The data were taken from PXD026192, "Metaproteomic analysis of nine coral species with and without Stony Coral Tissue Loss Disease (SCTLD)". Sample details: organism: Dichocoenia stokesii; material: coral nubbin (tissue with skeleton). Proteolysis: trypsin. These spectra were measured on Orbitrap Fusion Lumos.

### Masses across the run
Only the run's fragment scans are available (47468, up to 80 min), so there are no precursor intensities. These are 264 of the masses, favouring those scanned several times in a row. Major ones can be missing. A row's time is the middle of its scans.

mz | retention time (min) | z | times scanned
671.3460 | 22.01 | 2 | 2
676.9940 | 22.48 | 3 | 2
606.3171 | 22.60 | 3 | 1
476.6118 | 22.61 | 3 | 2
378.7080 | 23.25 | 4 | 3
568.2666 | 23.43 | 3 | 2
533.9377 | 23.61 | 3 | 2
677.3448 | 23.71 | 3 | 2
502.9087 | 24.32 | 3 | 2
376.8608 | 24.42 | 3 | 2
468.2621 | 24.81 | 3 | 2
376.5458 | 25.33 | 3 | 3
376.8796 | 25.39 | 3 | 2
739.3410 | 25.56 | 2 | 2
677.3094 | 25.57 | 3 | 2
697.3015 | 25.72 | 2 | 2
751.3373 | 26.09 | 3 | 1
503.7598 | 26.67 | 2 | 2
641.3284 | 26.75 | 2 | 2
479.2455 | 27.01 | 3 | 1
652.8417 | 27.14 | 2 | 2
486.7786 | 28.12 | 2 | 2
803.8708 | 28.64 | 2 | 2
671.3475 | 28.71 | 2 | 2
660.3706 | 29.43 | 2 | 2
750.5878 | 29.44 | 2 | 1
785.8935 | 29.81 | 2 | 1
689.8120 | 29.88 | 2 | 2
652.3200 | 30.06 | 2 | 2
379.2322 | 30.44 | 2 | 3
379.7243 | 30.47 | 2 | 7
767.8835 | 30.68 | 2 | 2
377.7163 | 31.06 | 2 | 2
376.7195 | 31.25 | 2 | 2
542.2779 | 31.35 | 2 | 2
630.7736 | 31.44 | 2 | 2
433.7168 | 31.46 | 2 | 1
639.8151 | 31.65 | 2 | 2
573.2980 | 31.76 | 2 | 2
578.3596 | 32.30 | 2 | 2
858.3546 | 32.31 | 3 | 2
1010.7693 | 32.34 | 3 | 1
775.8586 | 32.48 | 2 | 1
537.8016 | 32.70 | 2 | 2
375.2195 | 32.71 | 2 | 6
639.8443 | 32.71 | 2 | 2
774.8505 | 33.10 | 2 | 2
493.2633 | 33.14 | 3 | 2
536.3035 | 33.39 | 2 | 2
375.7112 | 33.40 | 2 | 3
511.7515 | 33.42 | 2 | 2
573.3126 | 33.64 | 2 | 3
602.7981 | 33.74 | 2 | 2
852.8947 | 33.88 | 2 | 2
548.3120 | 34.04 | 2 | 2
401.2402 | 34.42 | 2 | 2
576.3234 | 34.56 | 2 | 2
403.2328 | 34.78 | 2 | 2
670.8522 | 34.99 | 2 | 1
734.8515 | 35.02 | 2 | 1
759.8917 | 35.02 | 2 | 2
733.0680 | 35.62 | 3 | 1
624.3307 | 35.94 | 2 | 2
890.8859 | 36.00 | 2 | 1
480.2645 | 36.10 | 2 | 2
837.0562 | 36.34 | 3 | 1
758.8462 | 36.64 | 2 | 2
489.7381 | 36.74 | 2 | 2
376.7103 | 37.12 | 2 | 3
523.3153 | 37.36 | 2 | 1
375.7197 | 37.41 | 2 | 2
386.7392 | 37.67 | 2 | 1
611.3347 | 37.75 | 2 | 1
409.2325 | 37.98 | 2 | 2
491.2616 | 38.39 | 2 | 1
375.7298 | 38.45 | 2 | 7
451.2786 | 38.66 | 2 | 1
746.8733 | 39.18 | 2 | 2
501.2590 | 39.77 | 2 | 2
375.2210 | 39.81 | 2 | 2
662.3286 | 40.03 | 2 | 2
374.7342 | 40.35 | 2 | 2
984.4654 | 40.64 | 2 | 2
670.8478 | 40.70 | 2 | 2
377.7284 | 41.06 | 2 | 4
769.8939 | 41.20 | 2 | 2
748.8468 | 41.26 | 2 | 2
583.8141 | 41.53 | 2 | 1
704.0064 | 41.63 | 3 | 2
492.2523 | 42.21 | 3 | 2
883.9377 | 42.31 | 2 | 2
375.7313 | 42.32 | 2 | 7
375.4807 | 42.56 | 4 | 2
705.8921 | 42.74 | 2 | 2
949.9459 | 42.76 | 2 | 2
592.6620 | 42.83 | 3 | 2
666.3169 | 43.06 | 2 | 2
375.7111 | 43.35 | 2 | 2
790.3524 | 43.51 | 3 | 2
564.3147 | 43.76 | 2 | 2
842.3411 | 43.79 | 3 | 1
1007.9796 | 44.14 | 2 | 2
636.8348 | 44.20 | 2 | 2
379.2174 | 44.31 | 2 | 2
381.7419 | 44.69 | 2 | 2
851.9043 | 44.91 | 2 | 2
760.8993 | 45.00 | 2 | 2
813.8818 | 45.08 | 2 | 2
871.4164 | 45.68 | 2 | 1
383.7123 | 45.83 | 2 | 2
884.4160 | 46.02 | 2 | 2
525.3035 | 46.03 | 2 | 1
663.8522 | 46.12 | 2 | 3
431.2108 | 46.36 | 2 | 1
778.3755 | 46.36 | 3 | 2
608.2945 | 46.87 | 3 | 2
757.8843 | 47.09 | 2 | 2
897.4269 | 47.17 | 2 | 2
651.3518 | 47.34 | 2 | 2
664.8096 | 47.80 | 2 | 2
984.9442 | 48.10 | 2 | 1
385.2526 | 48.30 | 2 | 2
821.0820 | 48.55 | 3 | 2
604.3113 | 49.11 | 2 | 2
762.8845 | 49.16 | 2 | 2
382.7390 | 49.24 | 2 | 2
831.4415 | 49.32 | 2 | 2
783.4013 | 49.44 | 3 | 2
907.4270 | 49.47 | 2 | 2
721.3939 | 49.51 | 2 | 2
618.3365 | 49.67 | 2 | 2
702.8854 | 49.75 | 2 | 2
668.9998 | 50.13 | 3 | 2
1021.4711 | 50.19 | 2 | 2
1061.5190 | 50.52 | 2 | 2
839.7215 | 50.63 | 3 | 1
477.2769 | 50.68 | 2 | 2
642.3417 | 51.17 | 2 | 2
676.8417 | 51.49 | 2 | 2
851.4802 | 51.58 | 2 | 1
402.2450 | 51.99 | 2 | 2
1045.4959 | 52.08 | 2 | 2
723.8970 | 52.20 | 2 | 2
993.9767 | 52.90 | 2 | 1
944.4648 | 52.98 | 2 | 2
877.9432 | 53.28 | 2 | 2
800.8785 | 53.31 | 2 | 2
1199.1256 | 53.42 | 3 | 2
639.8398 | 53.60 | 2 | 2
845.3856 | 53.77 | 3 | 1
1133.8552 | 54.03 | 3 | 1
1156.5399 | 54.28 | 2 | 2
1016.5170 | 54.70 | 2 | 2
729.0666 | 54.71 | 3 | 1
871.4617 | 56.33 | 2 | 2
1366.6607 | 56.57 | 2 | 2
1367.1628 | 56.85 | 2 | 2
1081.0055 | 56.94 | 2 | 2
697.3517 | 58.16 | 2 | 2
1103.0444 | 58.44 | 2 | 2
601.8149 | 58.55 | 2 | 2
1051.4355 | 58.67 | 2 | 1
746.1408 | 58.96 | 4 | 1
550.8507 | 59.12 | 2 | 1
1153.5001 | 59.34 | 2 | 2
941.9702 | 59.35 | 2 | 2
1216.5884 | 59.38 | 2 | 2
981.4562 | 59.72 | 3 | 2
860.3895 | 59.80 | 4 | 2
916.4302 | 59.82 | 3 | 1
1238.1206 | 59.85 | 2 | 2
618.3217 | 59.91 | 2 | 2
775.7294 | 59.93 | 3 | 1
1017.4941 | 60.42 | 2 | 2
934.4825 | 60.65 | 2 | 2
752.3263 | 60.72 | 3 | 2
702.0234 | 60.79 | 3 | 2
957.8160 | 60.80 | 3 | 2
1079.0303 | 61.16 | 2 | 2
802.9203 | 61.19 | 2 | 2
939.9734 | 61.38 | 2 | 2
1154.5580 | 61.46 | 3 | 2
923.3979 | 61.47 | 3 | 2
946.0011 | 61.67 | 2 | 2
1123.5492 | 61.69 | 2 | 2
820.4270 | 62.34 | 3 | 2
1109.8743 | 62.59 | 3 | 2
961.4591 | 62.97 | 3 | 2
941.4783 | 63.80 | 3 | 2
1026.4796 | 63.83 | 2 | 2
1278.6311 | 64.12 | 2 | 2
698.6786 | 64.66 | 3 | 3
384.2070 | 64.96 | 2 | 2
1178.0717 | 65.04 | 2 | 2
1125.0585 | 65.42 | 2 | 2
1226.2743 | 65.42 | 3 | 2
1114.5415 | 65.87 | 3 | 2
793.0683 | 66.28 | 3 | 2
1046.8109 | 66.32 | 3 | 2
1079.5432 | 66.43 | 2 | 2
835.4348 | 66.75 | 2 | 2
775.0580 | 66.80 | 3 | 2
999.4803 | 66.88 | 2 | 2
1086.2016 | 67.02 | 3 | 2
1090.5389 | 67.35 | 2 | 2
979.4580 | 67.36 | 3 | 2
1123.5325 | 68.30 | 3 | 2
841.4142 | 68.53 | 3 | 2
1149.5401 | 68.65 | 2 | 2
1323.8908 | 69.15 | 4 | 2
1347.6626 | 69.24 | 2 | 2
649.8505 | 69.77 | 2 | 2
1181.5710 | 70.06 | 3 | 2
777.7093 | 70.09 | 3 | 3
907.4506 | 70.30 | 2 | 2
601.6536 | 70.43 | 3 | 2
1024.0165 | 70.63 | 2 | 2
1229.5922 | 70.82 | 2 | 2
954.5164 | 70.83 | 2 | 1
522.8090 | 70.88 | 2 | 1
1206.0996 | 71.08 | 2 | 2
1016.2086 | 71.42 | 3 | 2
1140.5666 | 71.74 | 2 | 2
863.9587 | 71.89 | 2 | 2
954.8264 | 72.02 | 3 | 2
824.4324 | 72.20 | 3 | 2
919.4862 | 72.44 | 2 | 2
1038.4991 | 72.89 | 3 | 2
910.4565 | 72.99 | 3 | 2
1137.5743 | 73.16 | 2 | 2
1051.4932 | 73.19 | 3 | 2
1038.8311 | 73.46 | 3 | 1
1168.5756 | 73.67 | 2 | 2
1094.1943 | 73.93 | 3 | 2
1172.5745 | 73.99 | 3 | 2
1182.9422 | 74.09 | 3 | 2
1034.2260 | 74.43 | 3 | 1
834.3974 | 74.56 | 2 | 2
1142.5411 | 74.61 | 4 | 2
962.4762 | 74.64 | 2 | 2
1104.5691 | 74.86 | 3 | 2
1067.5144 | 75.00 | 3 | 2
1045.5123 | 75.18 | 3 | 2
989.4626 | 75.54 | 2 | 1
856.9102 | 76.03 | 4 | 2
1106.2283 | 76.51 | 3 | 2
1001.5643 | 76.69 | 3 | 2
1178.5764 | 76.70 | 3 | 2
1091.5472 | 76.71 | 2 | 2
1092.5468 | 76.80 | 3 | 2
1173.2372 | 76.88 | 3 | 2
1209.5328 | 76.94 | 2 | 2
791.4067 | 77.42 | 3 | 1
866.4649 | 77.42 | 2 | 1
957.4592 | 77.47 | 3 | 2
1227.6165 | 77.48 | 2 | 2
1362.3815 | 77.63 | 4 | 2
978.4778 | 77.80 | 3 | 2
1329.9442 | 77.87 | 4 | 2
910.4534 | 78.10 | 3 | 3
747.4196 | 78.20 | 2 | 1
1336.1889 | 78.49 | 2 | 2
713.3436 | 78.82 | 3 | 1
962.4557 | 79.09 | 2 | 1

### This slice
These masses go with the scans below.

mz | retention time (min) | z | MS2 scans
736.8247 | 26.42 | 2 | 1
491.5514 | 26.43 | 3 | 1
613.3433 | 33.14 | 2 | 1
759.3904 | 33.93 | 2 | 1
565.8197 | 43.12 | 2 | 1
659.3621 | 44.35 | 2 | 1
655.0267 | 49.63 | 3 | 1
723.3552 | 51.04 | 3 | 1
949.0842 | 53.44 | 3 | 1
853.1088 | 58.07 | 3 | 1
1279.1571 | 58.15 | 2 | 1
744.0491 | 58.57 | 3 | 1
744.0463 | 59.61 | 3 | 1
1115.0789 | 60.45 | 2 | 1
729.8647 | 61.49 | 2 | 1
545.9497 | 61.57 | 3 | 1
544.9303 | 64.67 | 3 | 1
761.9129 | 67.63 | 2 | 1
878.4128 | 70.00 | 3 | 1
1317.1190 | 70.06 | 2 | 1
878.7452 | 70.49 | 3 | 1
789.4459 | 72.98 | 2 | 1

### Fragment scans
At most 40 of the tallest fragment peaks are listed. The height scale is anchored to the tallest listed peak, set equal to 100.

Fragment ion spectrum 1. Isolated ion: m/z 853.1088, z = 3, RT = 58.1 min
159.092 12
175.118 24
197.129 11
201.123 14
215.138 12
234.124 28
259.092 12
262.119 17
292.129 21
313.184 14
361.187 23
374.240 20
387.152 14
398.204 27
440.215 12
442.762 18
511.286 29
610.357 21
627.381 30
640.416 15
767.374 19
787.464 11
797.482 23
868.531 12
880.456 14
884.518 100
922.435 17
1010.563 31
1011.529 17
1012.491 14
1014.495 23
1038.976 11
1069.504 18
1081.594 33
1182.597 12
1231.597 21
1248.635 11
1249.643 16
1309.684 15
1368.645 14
Identified fragments:
374.240: y(3) +VQK
787.464: y(7)
884.518: y(8) +P
442.762: y(8)^2
313.184: b(3) +IAQ
767.374: b(6) +QYY
880.456: b(7) +L
387.152: internal QEE
398.204: internal PTAQ
440.215: internal YYL
511.286: internal PTAQL
610.357: internal PTAQLV
Ranking: {"IAQQYYLMYQEEIPTAQLVQK": "90%"}

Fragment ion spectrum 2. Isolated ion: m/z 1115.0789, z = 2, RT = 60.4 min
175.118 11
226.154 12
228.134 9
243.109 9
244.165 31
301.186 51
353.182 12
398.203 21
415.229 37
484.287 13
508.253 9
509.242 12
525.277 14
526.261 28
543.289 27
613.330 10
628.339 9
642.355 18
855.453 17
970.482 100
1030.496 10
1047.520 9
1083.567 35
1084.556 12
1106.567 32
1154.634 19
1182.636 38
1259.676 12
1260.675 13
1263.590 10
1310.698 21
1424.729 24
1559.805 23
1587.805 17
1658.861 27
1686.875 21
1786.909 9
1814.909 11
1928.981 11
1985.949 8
Identified fragments:
244.165: y(2) +PK
301.186: y(3) +G
415.229: y(4) +N
543.289: y(5) +Q
642.355: y(6) +V
1047.520: y(9) +QNY
1259.676: y(11) +LV
484.287: b(4)
613.330: b(5) +E
855.453: b(7) +LE
970.482: b(8) +D
1083.567: b(9) +L
1182.636: b(10) +V
1310.698: b(11) +Q
1424.729: b(12) +N
1587.805: b(13) +Y
1686.875: b(14) +V
1814.909: b(15) +Q
1928.981: b(16) +N
226.154: y(2)-H2O
398.203: y(4)-NH3
526.261: y(5)-NH3
1030.496: y(9)-NH3
1154.634: a(10)
1559.805: a(13)
1658.861: a(14)
1106.567: p-NH3^2
228.134: internal VQ
243.109: internal QN
1260.675: y(11) isotope
Ranking: {"VLRDELEDLVQNYVQNGPK": "99%"}

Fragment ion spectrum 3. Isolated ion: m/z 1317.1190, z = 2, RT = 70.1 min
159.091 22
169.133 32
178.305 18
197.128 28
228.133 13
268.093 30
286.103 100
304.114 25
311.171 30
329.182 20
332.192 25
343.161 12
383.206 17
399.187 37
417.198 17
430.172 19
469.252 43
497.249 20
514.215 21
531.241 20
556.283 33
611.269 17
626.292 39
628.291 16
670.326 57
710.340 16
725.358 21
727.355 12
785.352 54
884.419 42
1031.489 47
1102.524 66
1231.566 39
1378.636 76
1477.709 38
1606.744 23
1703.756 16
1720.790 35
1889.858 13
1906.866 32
Identified fragments:
332.192: y(3) +GQK
469.252: y(4) +H
556.283: y(5) +S
670.326: y(6) +N
785.352: y(7) +D
884.419: y(8) +V
1031.489: y(9) +F
1102.524: y(10) +A
1231.566: y(11) +E
1378.636: y(12) +F
1477.709: y(13) +V
1606.744: y(14) +E
1720.790: y(15) +N
1906.866: y(16) +W
304.114: b(3) +DST
727.355: b(7)
1703.756: y(15)-NH3
1889.858: y(16)-NH3
286.103: b(3)-H2O
710.340: b(7)-NH3
311.171: internal VNP
343.161: internal NEV
430.172: internal WNE
159.091: imm. W
Ranking: {"DSTVNPIWNEVFEAFVDNSHGQK": "99%"}

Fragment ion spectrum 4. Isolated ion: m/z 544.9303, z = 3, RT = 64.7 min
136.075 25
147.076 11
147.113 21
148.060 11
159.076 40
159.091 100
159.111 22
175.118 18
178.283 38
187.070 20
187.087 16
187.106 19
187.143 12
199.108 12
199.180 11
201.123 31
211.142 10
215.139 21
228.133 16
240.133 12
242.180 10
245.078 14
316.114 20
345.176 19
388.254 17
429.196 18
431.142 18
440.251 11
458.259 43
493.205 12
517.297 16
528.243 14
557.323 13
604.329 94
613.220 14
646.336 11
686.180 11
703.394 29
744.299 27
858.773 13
Identified fragments:
147.076: y(1) +Q
388.254: y(3) +KL
517.297: y(4) +E
604.329: y(5) +S
703.394: y(6) +V
187.070: b(2) +DA
316.114: b(3) +E
431.142: b(4) +D
744.299: b(7) +IEA
159.076: a(2)
159.111: internal VS-CO
187.106: internal VS
245.078: internal ED
345.176: internal SEK
429.196: internal AEDI
458.259: internal SEKL
159.091: imm. W
Ranking: {"DAEDIEAWVSEKLQ": "99%"}

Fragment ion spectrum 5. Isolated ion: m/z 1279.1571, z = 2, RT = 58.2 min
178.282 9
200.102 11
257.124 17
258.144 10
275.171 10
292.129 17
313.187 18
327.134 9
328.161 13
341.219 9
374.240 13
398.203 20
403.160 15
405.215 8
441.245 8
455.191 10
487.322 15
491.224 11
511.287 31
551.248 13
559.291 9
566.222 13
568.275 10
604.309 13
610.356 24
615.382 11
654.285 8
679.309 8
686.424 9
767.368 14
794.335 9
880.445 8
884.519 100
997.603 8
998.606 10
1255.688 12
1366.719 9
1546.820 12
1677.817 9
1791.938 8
The same neutral mass as scan 1, at another charge and at about the same time. Shared peaks include that scan's b(3), b(6), y(3) and y(8).
Identified fragments:
275.171: y(2) +QK
374.240: y(3) +V
487.322: y(4) +L
615.382: y(5) +Q
686.424: y(6) +A
884.519: y(8) +PT
997.603: y(9) +I
1255.688: y(11) +EE
1546.820: y(13) +YQ
313.187: b(3) +IAQ
441.245: b(4) +Q
604.309: b(5) +Y
767.368: b(6) +Y
258.144: y(2)-NH3
1366.719: y(12)-NH3
200.102: internal AQ
257.124: internal QQ
292.129: internal QY
327.134: internal YY
328.161: internal AQQ
341.219: internal QLV
398.203: internal PTAQ
455.191: internal QYY
491.224: internal AQQY
511.287: internal PTAQL
568.275: internal QYYL
610.356: internal PTAQLV
998.606: y(9) isotope
Ranking: {"IAQQYYLMYQEEIPTAQLVQK": "99%"}

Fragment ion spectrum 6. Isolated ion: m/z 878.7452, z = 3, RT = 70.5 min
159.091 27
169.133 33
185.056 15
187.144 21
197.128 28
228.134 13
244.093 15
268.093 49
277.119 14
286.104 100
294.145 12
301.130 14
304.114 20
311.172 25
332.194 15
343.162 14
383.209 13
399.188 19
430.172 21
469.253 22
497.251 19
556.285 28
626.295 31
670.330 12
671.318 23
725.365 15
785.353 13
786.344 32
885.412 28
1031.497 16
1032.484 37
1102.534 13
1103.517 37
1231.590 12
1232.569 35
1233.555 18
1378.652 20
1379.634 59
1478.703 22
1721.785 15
Relative to scan 3, the neutral mass is about 0.99 Da heavier. Recurring here: scan 3's b(3), y(3), y(4) and y(5). Moved by the same mass: scan 3's y(6) to 671.318, y(7) to 786.344, y(8) to 885.412, y(9) to 1032.484, y(10) to 1103.517.
Identified fragments:
332.194: y(3) +GQK
469.253: y(4) +H
556.285: y(5) +S
671.318: y(6) +N[Deamidated]
786.344: y(7) +D
885.412: y(8) +V
1032.484: y(9) +F
1103.517: y(10) +A
1232.569: y(11) +E
1379.634: y(12) +F
1478.703: y(13) +V
1721.785: y(15) +NE
304.114: b(3) +DST
185.056: b(2)-H2O
286.104: b(3)-H2O
244.093: internal NE
277.119: internal FE
301.130: internal WN
311.172: internal VNP
343.162: internal NEV
430.172: internal WNE
159.091: imm. W
Ranking: {"DSTVNPIWNEVFEAFVDN[Deamidated]SHGQK": "95%"}

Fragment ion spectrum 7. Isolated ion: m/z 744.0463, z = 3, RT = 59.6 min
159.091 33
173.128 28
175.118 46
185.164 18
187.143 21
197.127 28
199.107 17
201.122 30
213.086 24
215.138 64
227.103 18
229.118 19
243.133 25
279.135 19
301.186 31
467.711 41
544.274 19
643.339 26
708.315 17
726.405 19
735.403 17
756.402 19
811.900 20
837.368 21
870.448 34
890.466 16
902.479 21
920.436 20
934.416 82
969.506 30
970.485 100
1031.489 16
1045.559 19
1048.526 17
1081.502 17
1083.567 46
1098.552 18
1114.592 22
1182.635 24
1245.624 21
Relative to scan 2, this peptide measures about 0.97 Da heavier. Recurring here: that scan's b(8), b(9), b(10) and y(3). Shifted by that mass: scan 2's y(5) to 544.274, y(6) to 643.339.
Identified fragments:
301.186: y(3) +GPK
544.274: y(5) +QN[Deamidated]
643.339: y(6) +V
920.436: y(8) +NY
726.405: b(6)
970.485: b(8) +ED
1083.567: b(9) +L
1182.635: b(10) +V
1031.489: y(9)-NH3
185.164: a(2)
Ranking: {"VLRDELEDLVQNYVQN[Deamidated]GPK": "90%"}

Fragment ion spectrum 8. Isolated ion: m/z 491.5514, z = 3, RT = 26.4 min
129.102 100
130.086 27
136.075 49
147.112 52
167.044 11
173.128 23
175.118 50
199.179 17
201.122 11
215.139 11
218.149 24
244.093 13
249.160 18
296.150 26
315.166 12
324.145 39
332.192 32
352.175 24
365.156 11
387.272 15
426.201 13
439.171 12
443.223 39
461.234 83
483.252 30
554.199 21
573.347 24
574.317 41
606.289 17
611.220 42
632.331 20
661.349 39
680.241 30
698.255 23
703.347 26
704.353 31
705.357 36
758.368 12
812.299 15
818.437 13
Identified fragments:
147.112: y(1) +K
218.149: y(2) +A
332.192: y(3) +N
461.234: y(4) +Q[Deamidated]
574.317: y(5) +L
661.349: y(6) +S
324.145: b(2) +HW
439.171: b(3) +D
554.199: b(4) +D
611.220: b(5) +G
698.255: b(6) +S
812.299: b(7) +N
129.102: y(1)-H2O
130.086: y(1)-NH3
201.122: y(2)-NH3
315.166: y(3)-NH3
443.223: y(4)-H2O
758.368: y(7)-NH3
680.241: b(6)-H2O
296.150: a(2)
244.093: internal Q[Deamidated]N
Ranking: {"HWDDGSNSLQ[Deamidated]NAK": "95%"}

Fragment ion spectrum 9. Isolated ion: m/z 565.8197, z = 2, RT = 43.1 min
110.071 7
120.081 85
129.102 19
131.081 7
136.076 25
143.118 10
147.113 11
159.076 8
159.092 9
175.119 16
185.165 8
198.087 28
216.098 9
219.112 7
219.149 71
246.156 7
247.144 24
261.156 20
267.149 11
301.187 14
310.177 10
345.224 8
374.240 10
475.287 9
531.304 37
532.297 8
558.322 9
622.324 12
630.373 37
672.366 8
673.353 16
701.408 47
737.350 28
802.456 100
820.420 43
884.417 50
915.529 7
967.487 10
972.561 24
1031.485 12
Identified fragments:
175.119: y(1) +R
246.156: y(2) +A
345.224: y(3) +V
531.304: y(4) +W
630.373: y(5) +V
701.408: y(6) +A
802.456: y(7) +T
972.561: y(9) +GL
159.076: b(2) +AS
216.098: b(3) +G
198.087: b(3)-H2O
131.081: a(2)
159.092: imm. W
Ranking: {"ASGLTAVWVAR": "99%"}

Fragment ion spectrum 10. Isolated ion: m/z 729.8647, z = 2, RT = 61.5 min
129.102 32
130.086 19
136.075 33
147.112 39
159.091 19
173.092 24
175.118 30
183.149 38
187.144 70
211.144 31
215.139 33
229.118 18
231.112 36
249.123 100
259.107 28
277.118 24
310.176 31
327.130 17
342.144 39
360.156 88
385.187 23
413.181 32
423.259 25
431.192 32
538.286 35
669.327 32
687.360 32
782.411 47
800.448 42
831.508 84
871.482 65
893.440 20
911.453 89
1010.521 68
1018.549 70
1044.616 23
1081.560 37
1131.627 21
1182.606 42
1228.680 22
Identified fragments:
147.112: y(1) +K
310.176: y(2) +Y
423.259: y(3) +L
538.286: y(4) +D
669.327: y(5) +M
782.411: y(6) +L
911.453: y(7) +E
1010.521: y(8) +V
1081.560: y(9) +A
1182.606: y(10) +T
277.118: b(2) +EF
129.102: y(1)-H2O
130.086: y(1)-NH3
893.440: y(7)-H2O
259.107: b(2)-H2O
360.156: b(3)-H2O
431.192: b(4)-H2O
249.123: a(2)
173.092: internal TA
229.118: internal VE
136.075: imm. Y
Ranking: {"EFTAVELMDLYK": "99%"}

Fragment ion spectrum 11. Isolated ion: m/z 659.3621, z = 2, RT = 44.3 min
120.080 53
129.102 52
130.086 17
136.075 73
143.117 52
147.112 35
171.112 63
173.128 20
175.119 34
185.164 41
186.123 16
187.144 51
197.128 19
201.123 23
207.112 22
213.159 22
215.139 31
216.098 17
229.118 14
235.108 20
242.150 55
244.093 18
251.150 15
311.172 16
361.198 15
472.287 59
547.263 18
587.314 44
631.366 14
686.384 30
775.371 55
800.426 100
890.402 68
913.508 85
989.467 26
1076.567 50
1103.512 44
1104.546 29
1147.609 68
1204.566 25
Identified fragments:
175.119: y(1) +R
472.287: y(4) +SPI
587.314: y(5) +D
686.384: y(6) +V
800.426: y(7) +N
913.508: y(8) +L
1076.567: y(9) +Y
1147.609: y(10) +A
171.112: b(2) +AV
242.150: b(3) +A
143.117: a(2)
207.112: internal AY-CO
235.108: internal AY
136.075: imm. Y
Ranking: {"AVAYLNVDSPIR": "99%"}

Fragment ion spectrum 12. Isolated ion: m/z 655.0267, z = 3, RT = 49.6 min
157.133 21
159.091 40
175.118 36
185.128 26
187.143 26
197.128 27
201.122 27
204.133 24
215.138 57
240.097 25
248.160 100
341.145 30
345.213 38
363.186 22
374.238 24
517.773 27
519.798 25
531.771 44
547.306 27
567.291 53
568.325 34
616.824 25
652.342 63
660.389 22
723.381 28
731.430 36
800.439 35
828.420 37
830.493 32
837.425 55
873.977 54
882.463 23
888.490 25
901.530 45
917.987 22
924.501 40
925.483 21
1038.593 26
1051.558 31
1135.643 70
Identified fragments: none made
Ranking: no confident match

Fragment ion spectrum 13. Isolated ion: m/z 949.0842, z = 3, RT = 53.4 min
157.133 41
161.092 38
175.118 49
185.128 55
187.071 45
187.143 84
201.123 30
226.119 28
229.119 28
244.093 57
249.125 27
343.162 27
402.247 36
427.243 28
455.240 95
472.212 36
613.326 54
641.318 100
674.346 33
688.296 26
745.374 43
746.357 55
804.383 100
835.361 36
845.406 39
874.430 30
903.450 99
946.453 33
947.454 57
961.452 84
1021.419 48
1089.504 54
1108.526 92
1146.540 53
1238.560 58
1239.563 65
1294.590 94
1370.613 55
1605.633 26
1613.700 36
Identified fragments:
161.092: y(2) +AA
674.346: y(6)
745.374: y(7) +A
874.430: y(8) +E
961.452: y(9) +S
1108.526: y(10) +F
1294.590: y(12) +GE
455.240: b(4)
641.318: b(5) +W
804.383: b(6) +Y
903.450: b(7) +V
1089.504: b(9) +GE
1146.540: b(10) +G
427.243: a(4)
613.326: a(5)
157.133: internal LA-CO
185.128: internal LA
187.071: internal GE
201.123: internal DL-CO
229.119: internal DL
244.093: internal GEG
343.162: internal VGEG
472.212: internal ARED
Ranking: {"AFVHWYVGEGM[Oxidation]EEGEFSEAREDLAA": "99%"}

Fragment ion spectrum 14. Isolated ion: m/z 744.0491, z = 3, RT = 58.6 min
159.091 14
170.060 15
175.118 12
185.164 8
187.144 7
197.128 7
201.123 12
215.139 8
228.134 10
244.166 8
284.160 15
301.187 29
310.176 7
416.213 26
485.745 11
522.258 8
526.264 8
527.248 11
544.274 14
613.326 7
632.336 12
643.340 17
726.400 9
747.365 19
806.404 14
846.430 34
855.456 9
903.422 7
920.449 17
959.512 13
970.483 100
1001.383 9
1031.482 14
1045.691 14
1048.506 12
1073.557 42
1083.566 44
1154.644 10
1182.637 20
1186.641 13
Same precursor as scan 7. The peaks in common include that scan's b(8), b(9), b(10), y(3), y(5), y(6) and y(8).
Identified fragments:
244.166: y(2) +PK
301.187: y(3) +G
416.213: y(4) +N[Deamidated]
544.274: y(5) +Q
643.340: y(6) +V
806.404: y(7) +Y
920.449: y(8) +N
1048.506: y(9) +Q
613.326: b(5)
855.456: b(7) +LE
970.483: b(8) +D
485.745: b(8)^2
1083.566: b(9) +L
1182.637: b(10) +V
284.160: y(3)-NH3
527.248: y(5)-NH3
903.422: y(8)-NH3
1031.482: y(9)-NH3
185.164: a(2)
1154.644: a(10)
228.134: internal VQ
Ranking: {"VLRDELEDLVQNYVQN[Deamidated]GPK": "99%"}

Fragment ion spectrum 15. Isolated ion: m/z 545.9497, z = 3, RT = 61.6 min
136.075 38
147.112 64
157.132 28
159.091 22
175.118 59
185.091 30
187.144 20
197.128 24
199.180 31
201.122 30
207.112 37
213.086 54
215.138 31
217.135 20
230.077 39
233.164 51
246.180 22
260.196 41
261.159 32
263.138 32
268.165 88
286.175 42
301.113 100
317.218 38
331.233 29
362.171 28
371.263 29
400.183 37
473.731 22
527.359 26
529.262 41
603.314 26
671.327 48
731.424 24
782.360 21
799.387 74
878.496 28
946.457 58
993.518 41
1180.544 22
Identified fragments:
175.118: y(1) +R
671.327: y(5)
799.387: y(6) +Q
946.457: y(7) +F
473.731: y(7)^2
1180.544: y(9) +SF
782.360: y(6)-NH3
213.086: b(2)-NH3
Ranking: {"QTLLSFFQDMHIR": "90%"}

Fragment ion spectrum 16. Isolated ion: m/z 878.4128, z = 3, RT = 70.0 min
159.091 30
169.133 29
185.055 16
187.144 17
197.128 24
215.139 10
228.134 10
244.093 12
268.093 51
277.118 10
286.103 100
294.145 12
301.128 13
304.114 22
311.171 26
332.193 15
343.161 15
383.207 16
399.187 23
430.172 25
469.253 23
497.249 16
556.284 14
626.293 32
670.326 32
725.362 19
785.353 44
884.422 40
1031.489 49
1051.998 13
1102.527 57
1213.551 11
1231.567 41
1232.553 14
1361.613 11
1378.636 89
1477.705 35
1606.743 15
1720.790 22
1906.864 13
The same neutral mass as scan 3, in a different charge state and at about the same time. Recurring here: scan 3's y(9), y(10), y(11), y(12), y(13), y(14), y(15) and y(16).
Identified fragments:
332.193: y(3) +GQK
469.253: y(4) +H
556.284: y(5) +S
670.326: y(6) +N
785.353: y(7) +D
884.422: y(8) +V
1031.489: y(9) +F
1102.527: y(10) +A
1231.567: y(11) +E
1378.636: y(12) +F
1477.705: y(13) +V
1606.743: y(14) +E
1720.790: y(15) +N
1906.864: y(16) +W
304.114: b(3) +DST
1213.551: y(11)-H2O
1361.613: y(12)-NH3
185.055: b(2)-H2O
286.103: b(3)-H2O
244.093: internal NE
277.118: internal FE
301.128: internal WN
311.171: internal VNP
343.161: internal NEV
430.172: internal WNE
159.091: imm. W
Ranking: {"DSTVNPIWNEVFEAFVDNSHGQK": "99%"}

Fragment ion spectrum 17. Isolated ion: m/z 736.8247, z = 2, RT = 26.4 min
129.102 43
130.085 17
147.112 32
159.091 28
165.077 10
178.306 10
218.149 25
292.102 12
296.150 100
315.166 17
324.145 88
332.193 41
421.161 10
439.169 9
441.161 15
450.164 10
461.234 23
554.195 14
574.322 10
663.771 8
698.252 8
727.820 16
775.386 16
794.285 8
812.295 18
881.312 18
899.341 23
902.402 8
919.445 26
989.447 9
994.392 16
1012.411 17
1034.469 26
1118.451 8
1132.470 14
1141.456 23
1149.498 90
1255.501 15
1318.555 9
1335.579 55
The same neutral mass as scan 8, at another charge and at about the same time. Recurring here: that scan's b(4), b(6), b(7), y(1), y(2), y(3), y(4) and y(5).
Identified fragments:
147.112: y(1) +K
218.149: y(2) +A
332.193: y(3) +N
461.234: y(4) +Q[Deamidated]
574.322: y(5) +L
775.386: y(7) +NS
919.445: y(9) +GS
1034.469: y(10) +D
1149.498: y(11) +D
1335.579: y(12) +W
324.145: b(2) +HW
439.169: b(3) +D
554.195: b(4) +D
698.252: b(6) +GS
812.295: b(7) +N
450.164: b(8)^2 +S
1012.411: b(9) +L
1141.456: b(10) +Q[Deamidated]
1255.501: b(11) +N
663.771: b(12)^2 +A
129.102: y(1)-H2O
130.085: y(1)-NH3
315.166: y(3)-NH3
1132.470: y(11)-NH3
1318.555: y(12)-NH3
421.161: b(3)-H2O
794.285: b(7)-H2O
881.312: b(8)-H2O
441.161: b(8)-H2O^2
994.392: b(9)-H2O
296.150: a(2)
727.820: p-H2O^2
159.091: imm. W
Ranking: {"HWDDGSNSLQ[Deamidated]NAK": "95%"}

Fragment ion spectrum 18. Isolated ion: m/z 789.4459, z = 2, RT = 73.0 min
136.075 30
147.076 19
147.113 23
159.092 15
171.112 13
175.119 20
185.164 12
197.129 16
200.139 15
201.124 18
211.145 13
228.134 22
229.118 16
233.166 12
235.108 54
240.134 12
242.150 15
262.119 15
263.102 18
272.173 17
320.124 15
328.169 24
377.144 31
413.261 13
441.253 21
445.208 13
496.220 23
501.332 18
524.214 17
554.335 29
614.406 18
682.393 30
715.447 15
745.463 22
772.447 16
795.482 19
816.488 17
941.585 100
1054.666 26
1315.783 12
Identified fragments:
147.113: y(1) +K
501.332: y(4) +LQI
745.463: y(6) +ML
941.585: y(8) +PV
1054.666: y(9) +L
1315.783: y(12) +GGF
263.102: b(2) +DF
320.124: b(3) +G
377.144: b(4) +G
524.214: b(5) +F
235.108: a(2)
496.220: a(5)
262.119: internal FGG
328.169: internal PVM
441.253: internal LPVM
554.335: internal PVMLL
682.393: internal PVMLLQ
Ranking: {"DFGGFLPVMLLQIK": "99%"}

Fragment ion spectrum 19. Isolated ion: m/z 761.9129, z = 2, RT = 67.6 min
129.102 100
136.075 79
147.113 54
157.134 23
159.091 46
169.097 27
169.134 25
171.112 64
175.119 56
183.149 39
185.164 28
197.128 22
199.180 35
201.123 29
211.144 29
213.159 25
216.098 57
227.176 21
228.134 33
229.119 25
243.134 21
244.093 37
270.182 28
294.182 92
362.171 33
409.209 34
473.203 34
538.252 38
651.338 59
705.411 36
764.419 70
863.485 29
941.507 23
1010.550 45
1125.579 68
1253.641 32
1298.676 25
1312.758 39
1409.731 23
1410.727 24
Identified fragments:
147.113: y(1) +K
294.182: y(2) +F
409.209: y(3) +D
538.252: y(4) +E
651.338: y(5) +L
764.419: y(6) +L
863.485: y(7) +V
1010.550: y(8) +F
1125.579: y(9) +D
1253.641: y(10) +Q
1409.731: y(12) +GV
171.112: b(2) +IG
270.182: b(3) +V
129.102: y(1)-H2O
362.171: internal DFV
1410.727: y(12) isotope
Ranking: {"IGVQDFVLLEDFK": "99%"}

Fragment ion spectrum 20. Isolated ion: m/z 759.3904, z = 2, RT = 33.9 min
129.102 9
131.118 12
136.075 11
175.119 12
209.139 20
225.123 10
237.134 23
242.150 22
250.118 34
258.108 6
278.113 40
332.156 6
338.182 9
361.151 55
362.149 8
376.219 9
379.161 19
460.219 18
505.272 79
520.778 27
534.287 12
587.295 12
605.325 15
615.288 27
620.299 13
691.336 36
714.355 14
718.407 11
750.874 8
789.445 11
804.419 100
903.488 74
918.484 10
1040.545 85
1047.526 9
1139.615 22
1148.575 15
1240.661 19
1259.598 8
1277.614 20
Identified fragments:
175.119: y(1) +R
505.272: y(5)
620.299: y(6) +D
691.336: y(7) +A
804.419: y(8) +L
903.488: y(9) +V
1040.545: y(10) +H
520.778: y(10)^2
1139.615: y(11) +V
1240.661: y(12) +T
278.113: b(2) +NY
379.161: b(3) +T
615.288: b(5) +VH
714.355: b(6) +V
332.156: y(3)-NH3
361.151: b(3)-H2O
460.219: b(4)-H2O
250.118: a(2)
587.295: a(5)
750.874: p-NH3^2
209.139: internal VH-CO
237.134: internal VH
338.182: internal TVH
136.075: imm. Y
Ranking: {"NYTVHVLADGVSSR": "99%"}

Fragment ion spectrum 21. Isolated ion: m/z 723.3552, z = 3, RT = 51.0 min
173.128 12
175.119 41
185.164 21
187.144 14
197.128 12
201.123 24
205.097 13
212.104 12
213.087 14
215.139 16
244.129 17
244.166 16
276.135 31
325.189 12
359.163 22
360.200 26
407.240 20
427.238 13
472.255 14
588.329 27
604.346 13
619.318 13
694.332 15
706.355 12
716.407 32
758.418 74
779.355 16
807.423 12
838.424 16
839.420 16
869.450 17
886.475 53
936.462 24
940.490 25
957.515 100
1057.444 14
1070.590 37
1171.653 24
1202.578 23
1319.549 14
Identified fragments:
175.119: y(1) +R
716.407: y(7)
427.238: y(8)^2 +H
940.490: y(9) +S
694.332: b(6)
807.423: b(7) +L
936.462: b(8) +E
838.424: y(15)-NH3^2
Ranking: {"N[Deamidated]RGFAFLEYESHQAASLAR": "80%"}

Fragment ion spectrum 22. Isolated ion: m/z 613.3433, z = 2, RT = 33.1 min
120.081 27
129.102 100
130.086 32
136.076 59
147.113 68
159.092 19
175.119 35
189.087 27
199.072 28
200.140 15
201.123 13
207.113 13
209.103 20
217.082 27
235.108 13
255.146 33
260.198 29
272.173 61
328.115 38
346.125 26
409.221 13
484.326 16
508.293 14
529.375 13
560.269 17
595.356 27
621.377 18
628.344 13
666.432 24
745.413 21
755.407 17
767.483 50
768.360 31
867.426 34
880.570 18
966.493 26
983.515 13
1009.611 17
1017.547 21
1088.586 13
Identified fragments:
147.113: y(1) +K
260.198: y(2) +L
529.375: y(5) +AVV
666.432: y(6) +H
767.483: y(7) +T
880.570: y(8) +I
1009.611: y(9) +E
217.082: b(2) +DT
346.125: b(3) +E
768.360: b(7)
867.426: b(8) +V
966.493: b(9) +V
129.102: y(1)-H2O
130.086: y(1)-NH3
199.072: b(2)-H2O
328.115: b(3)-H2O
189.087: a(2)
209.103: internal HA
409.221: internal THAV
Ranking: {"DTEITHAVVLK": "99%"}

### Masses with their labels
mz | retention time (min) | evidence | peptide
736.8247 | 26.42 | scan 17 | HWDDGSNSLQ[Deamidated]NAK
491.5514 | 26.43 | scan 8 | HWDDGSNSLQ[Deamidated]NAK
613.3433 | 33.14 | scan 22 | DTEITHAVVLK
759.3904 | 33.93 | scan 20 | NYTVHVLADGVSSR
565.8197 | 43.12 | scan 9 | ASGLTAVWVAR
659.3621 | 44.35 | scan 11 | AVAYLNVDSPIR
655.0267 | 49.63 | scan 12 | unknown
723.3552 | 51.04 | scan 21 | N[Deamidated]RGFAFLEYESHQAASLAR (uncertain)
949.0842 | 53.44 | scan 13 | AFVHWYVGEGM[Oxidation]EEGEFSEAREDLAA
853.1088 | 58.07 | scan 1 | IAQQYYLMYQEEIPTAQLVQK
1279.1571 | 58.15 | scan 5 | IAQQYYLMYQEEIPTAQLVQK
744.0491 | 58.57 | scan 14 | VLRDELEDLVQNYVQN[Deamidated]GPK
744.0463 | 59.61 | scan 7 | VLRDELEDLVQNYVQN[Deamidated]GPK
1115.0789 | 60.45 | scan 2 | VLRDELEDLVQNYVQNGPK
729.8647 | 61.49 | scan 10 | EFTAVELMDLYK
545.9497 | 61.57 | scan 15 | QTLLSFFQDMHIR
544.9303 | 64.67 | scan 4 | DAEDIEAWVSEKLQ
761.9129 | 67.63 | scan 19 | IGVQDFVLLEDFK
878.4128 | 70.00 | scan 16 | DSTVNPIWNEVFEAFVDNSHGQK
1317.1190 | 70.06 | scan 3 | DSTVNPIWNEVFEAFVDNSHGQK
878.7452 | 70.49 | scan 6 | DSTVNPIWNEVFEAFVDN[Deamidated]SHGQK
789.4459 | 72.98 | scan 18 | DFGGFLPVMLLQIK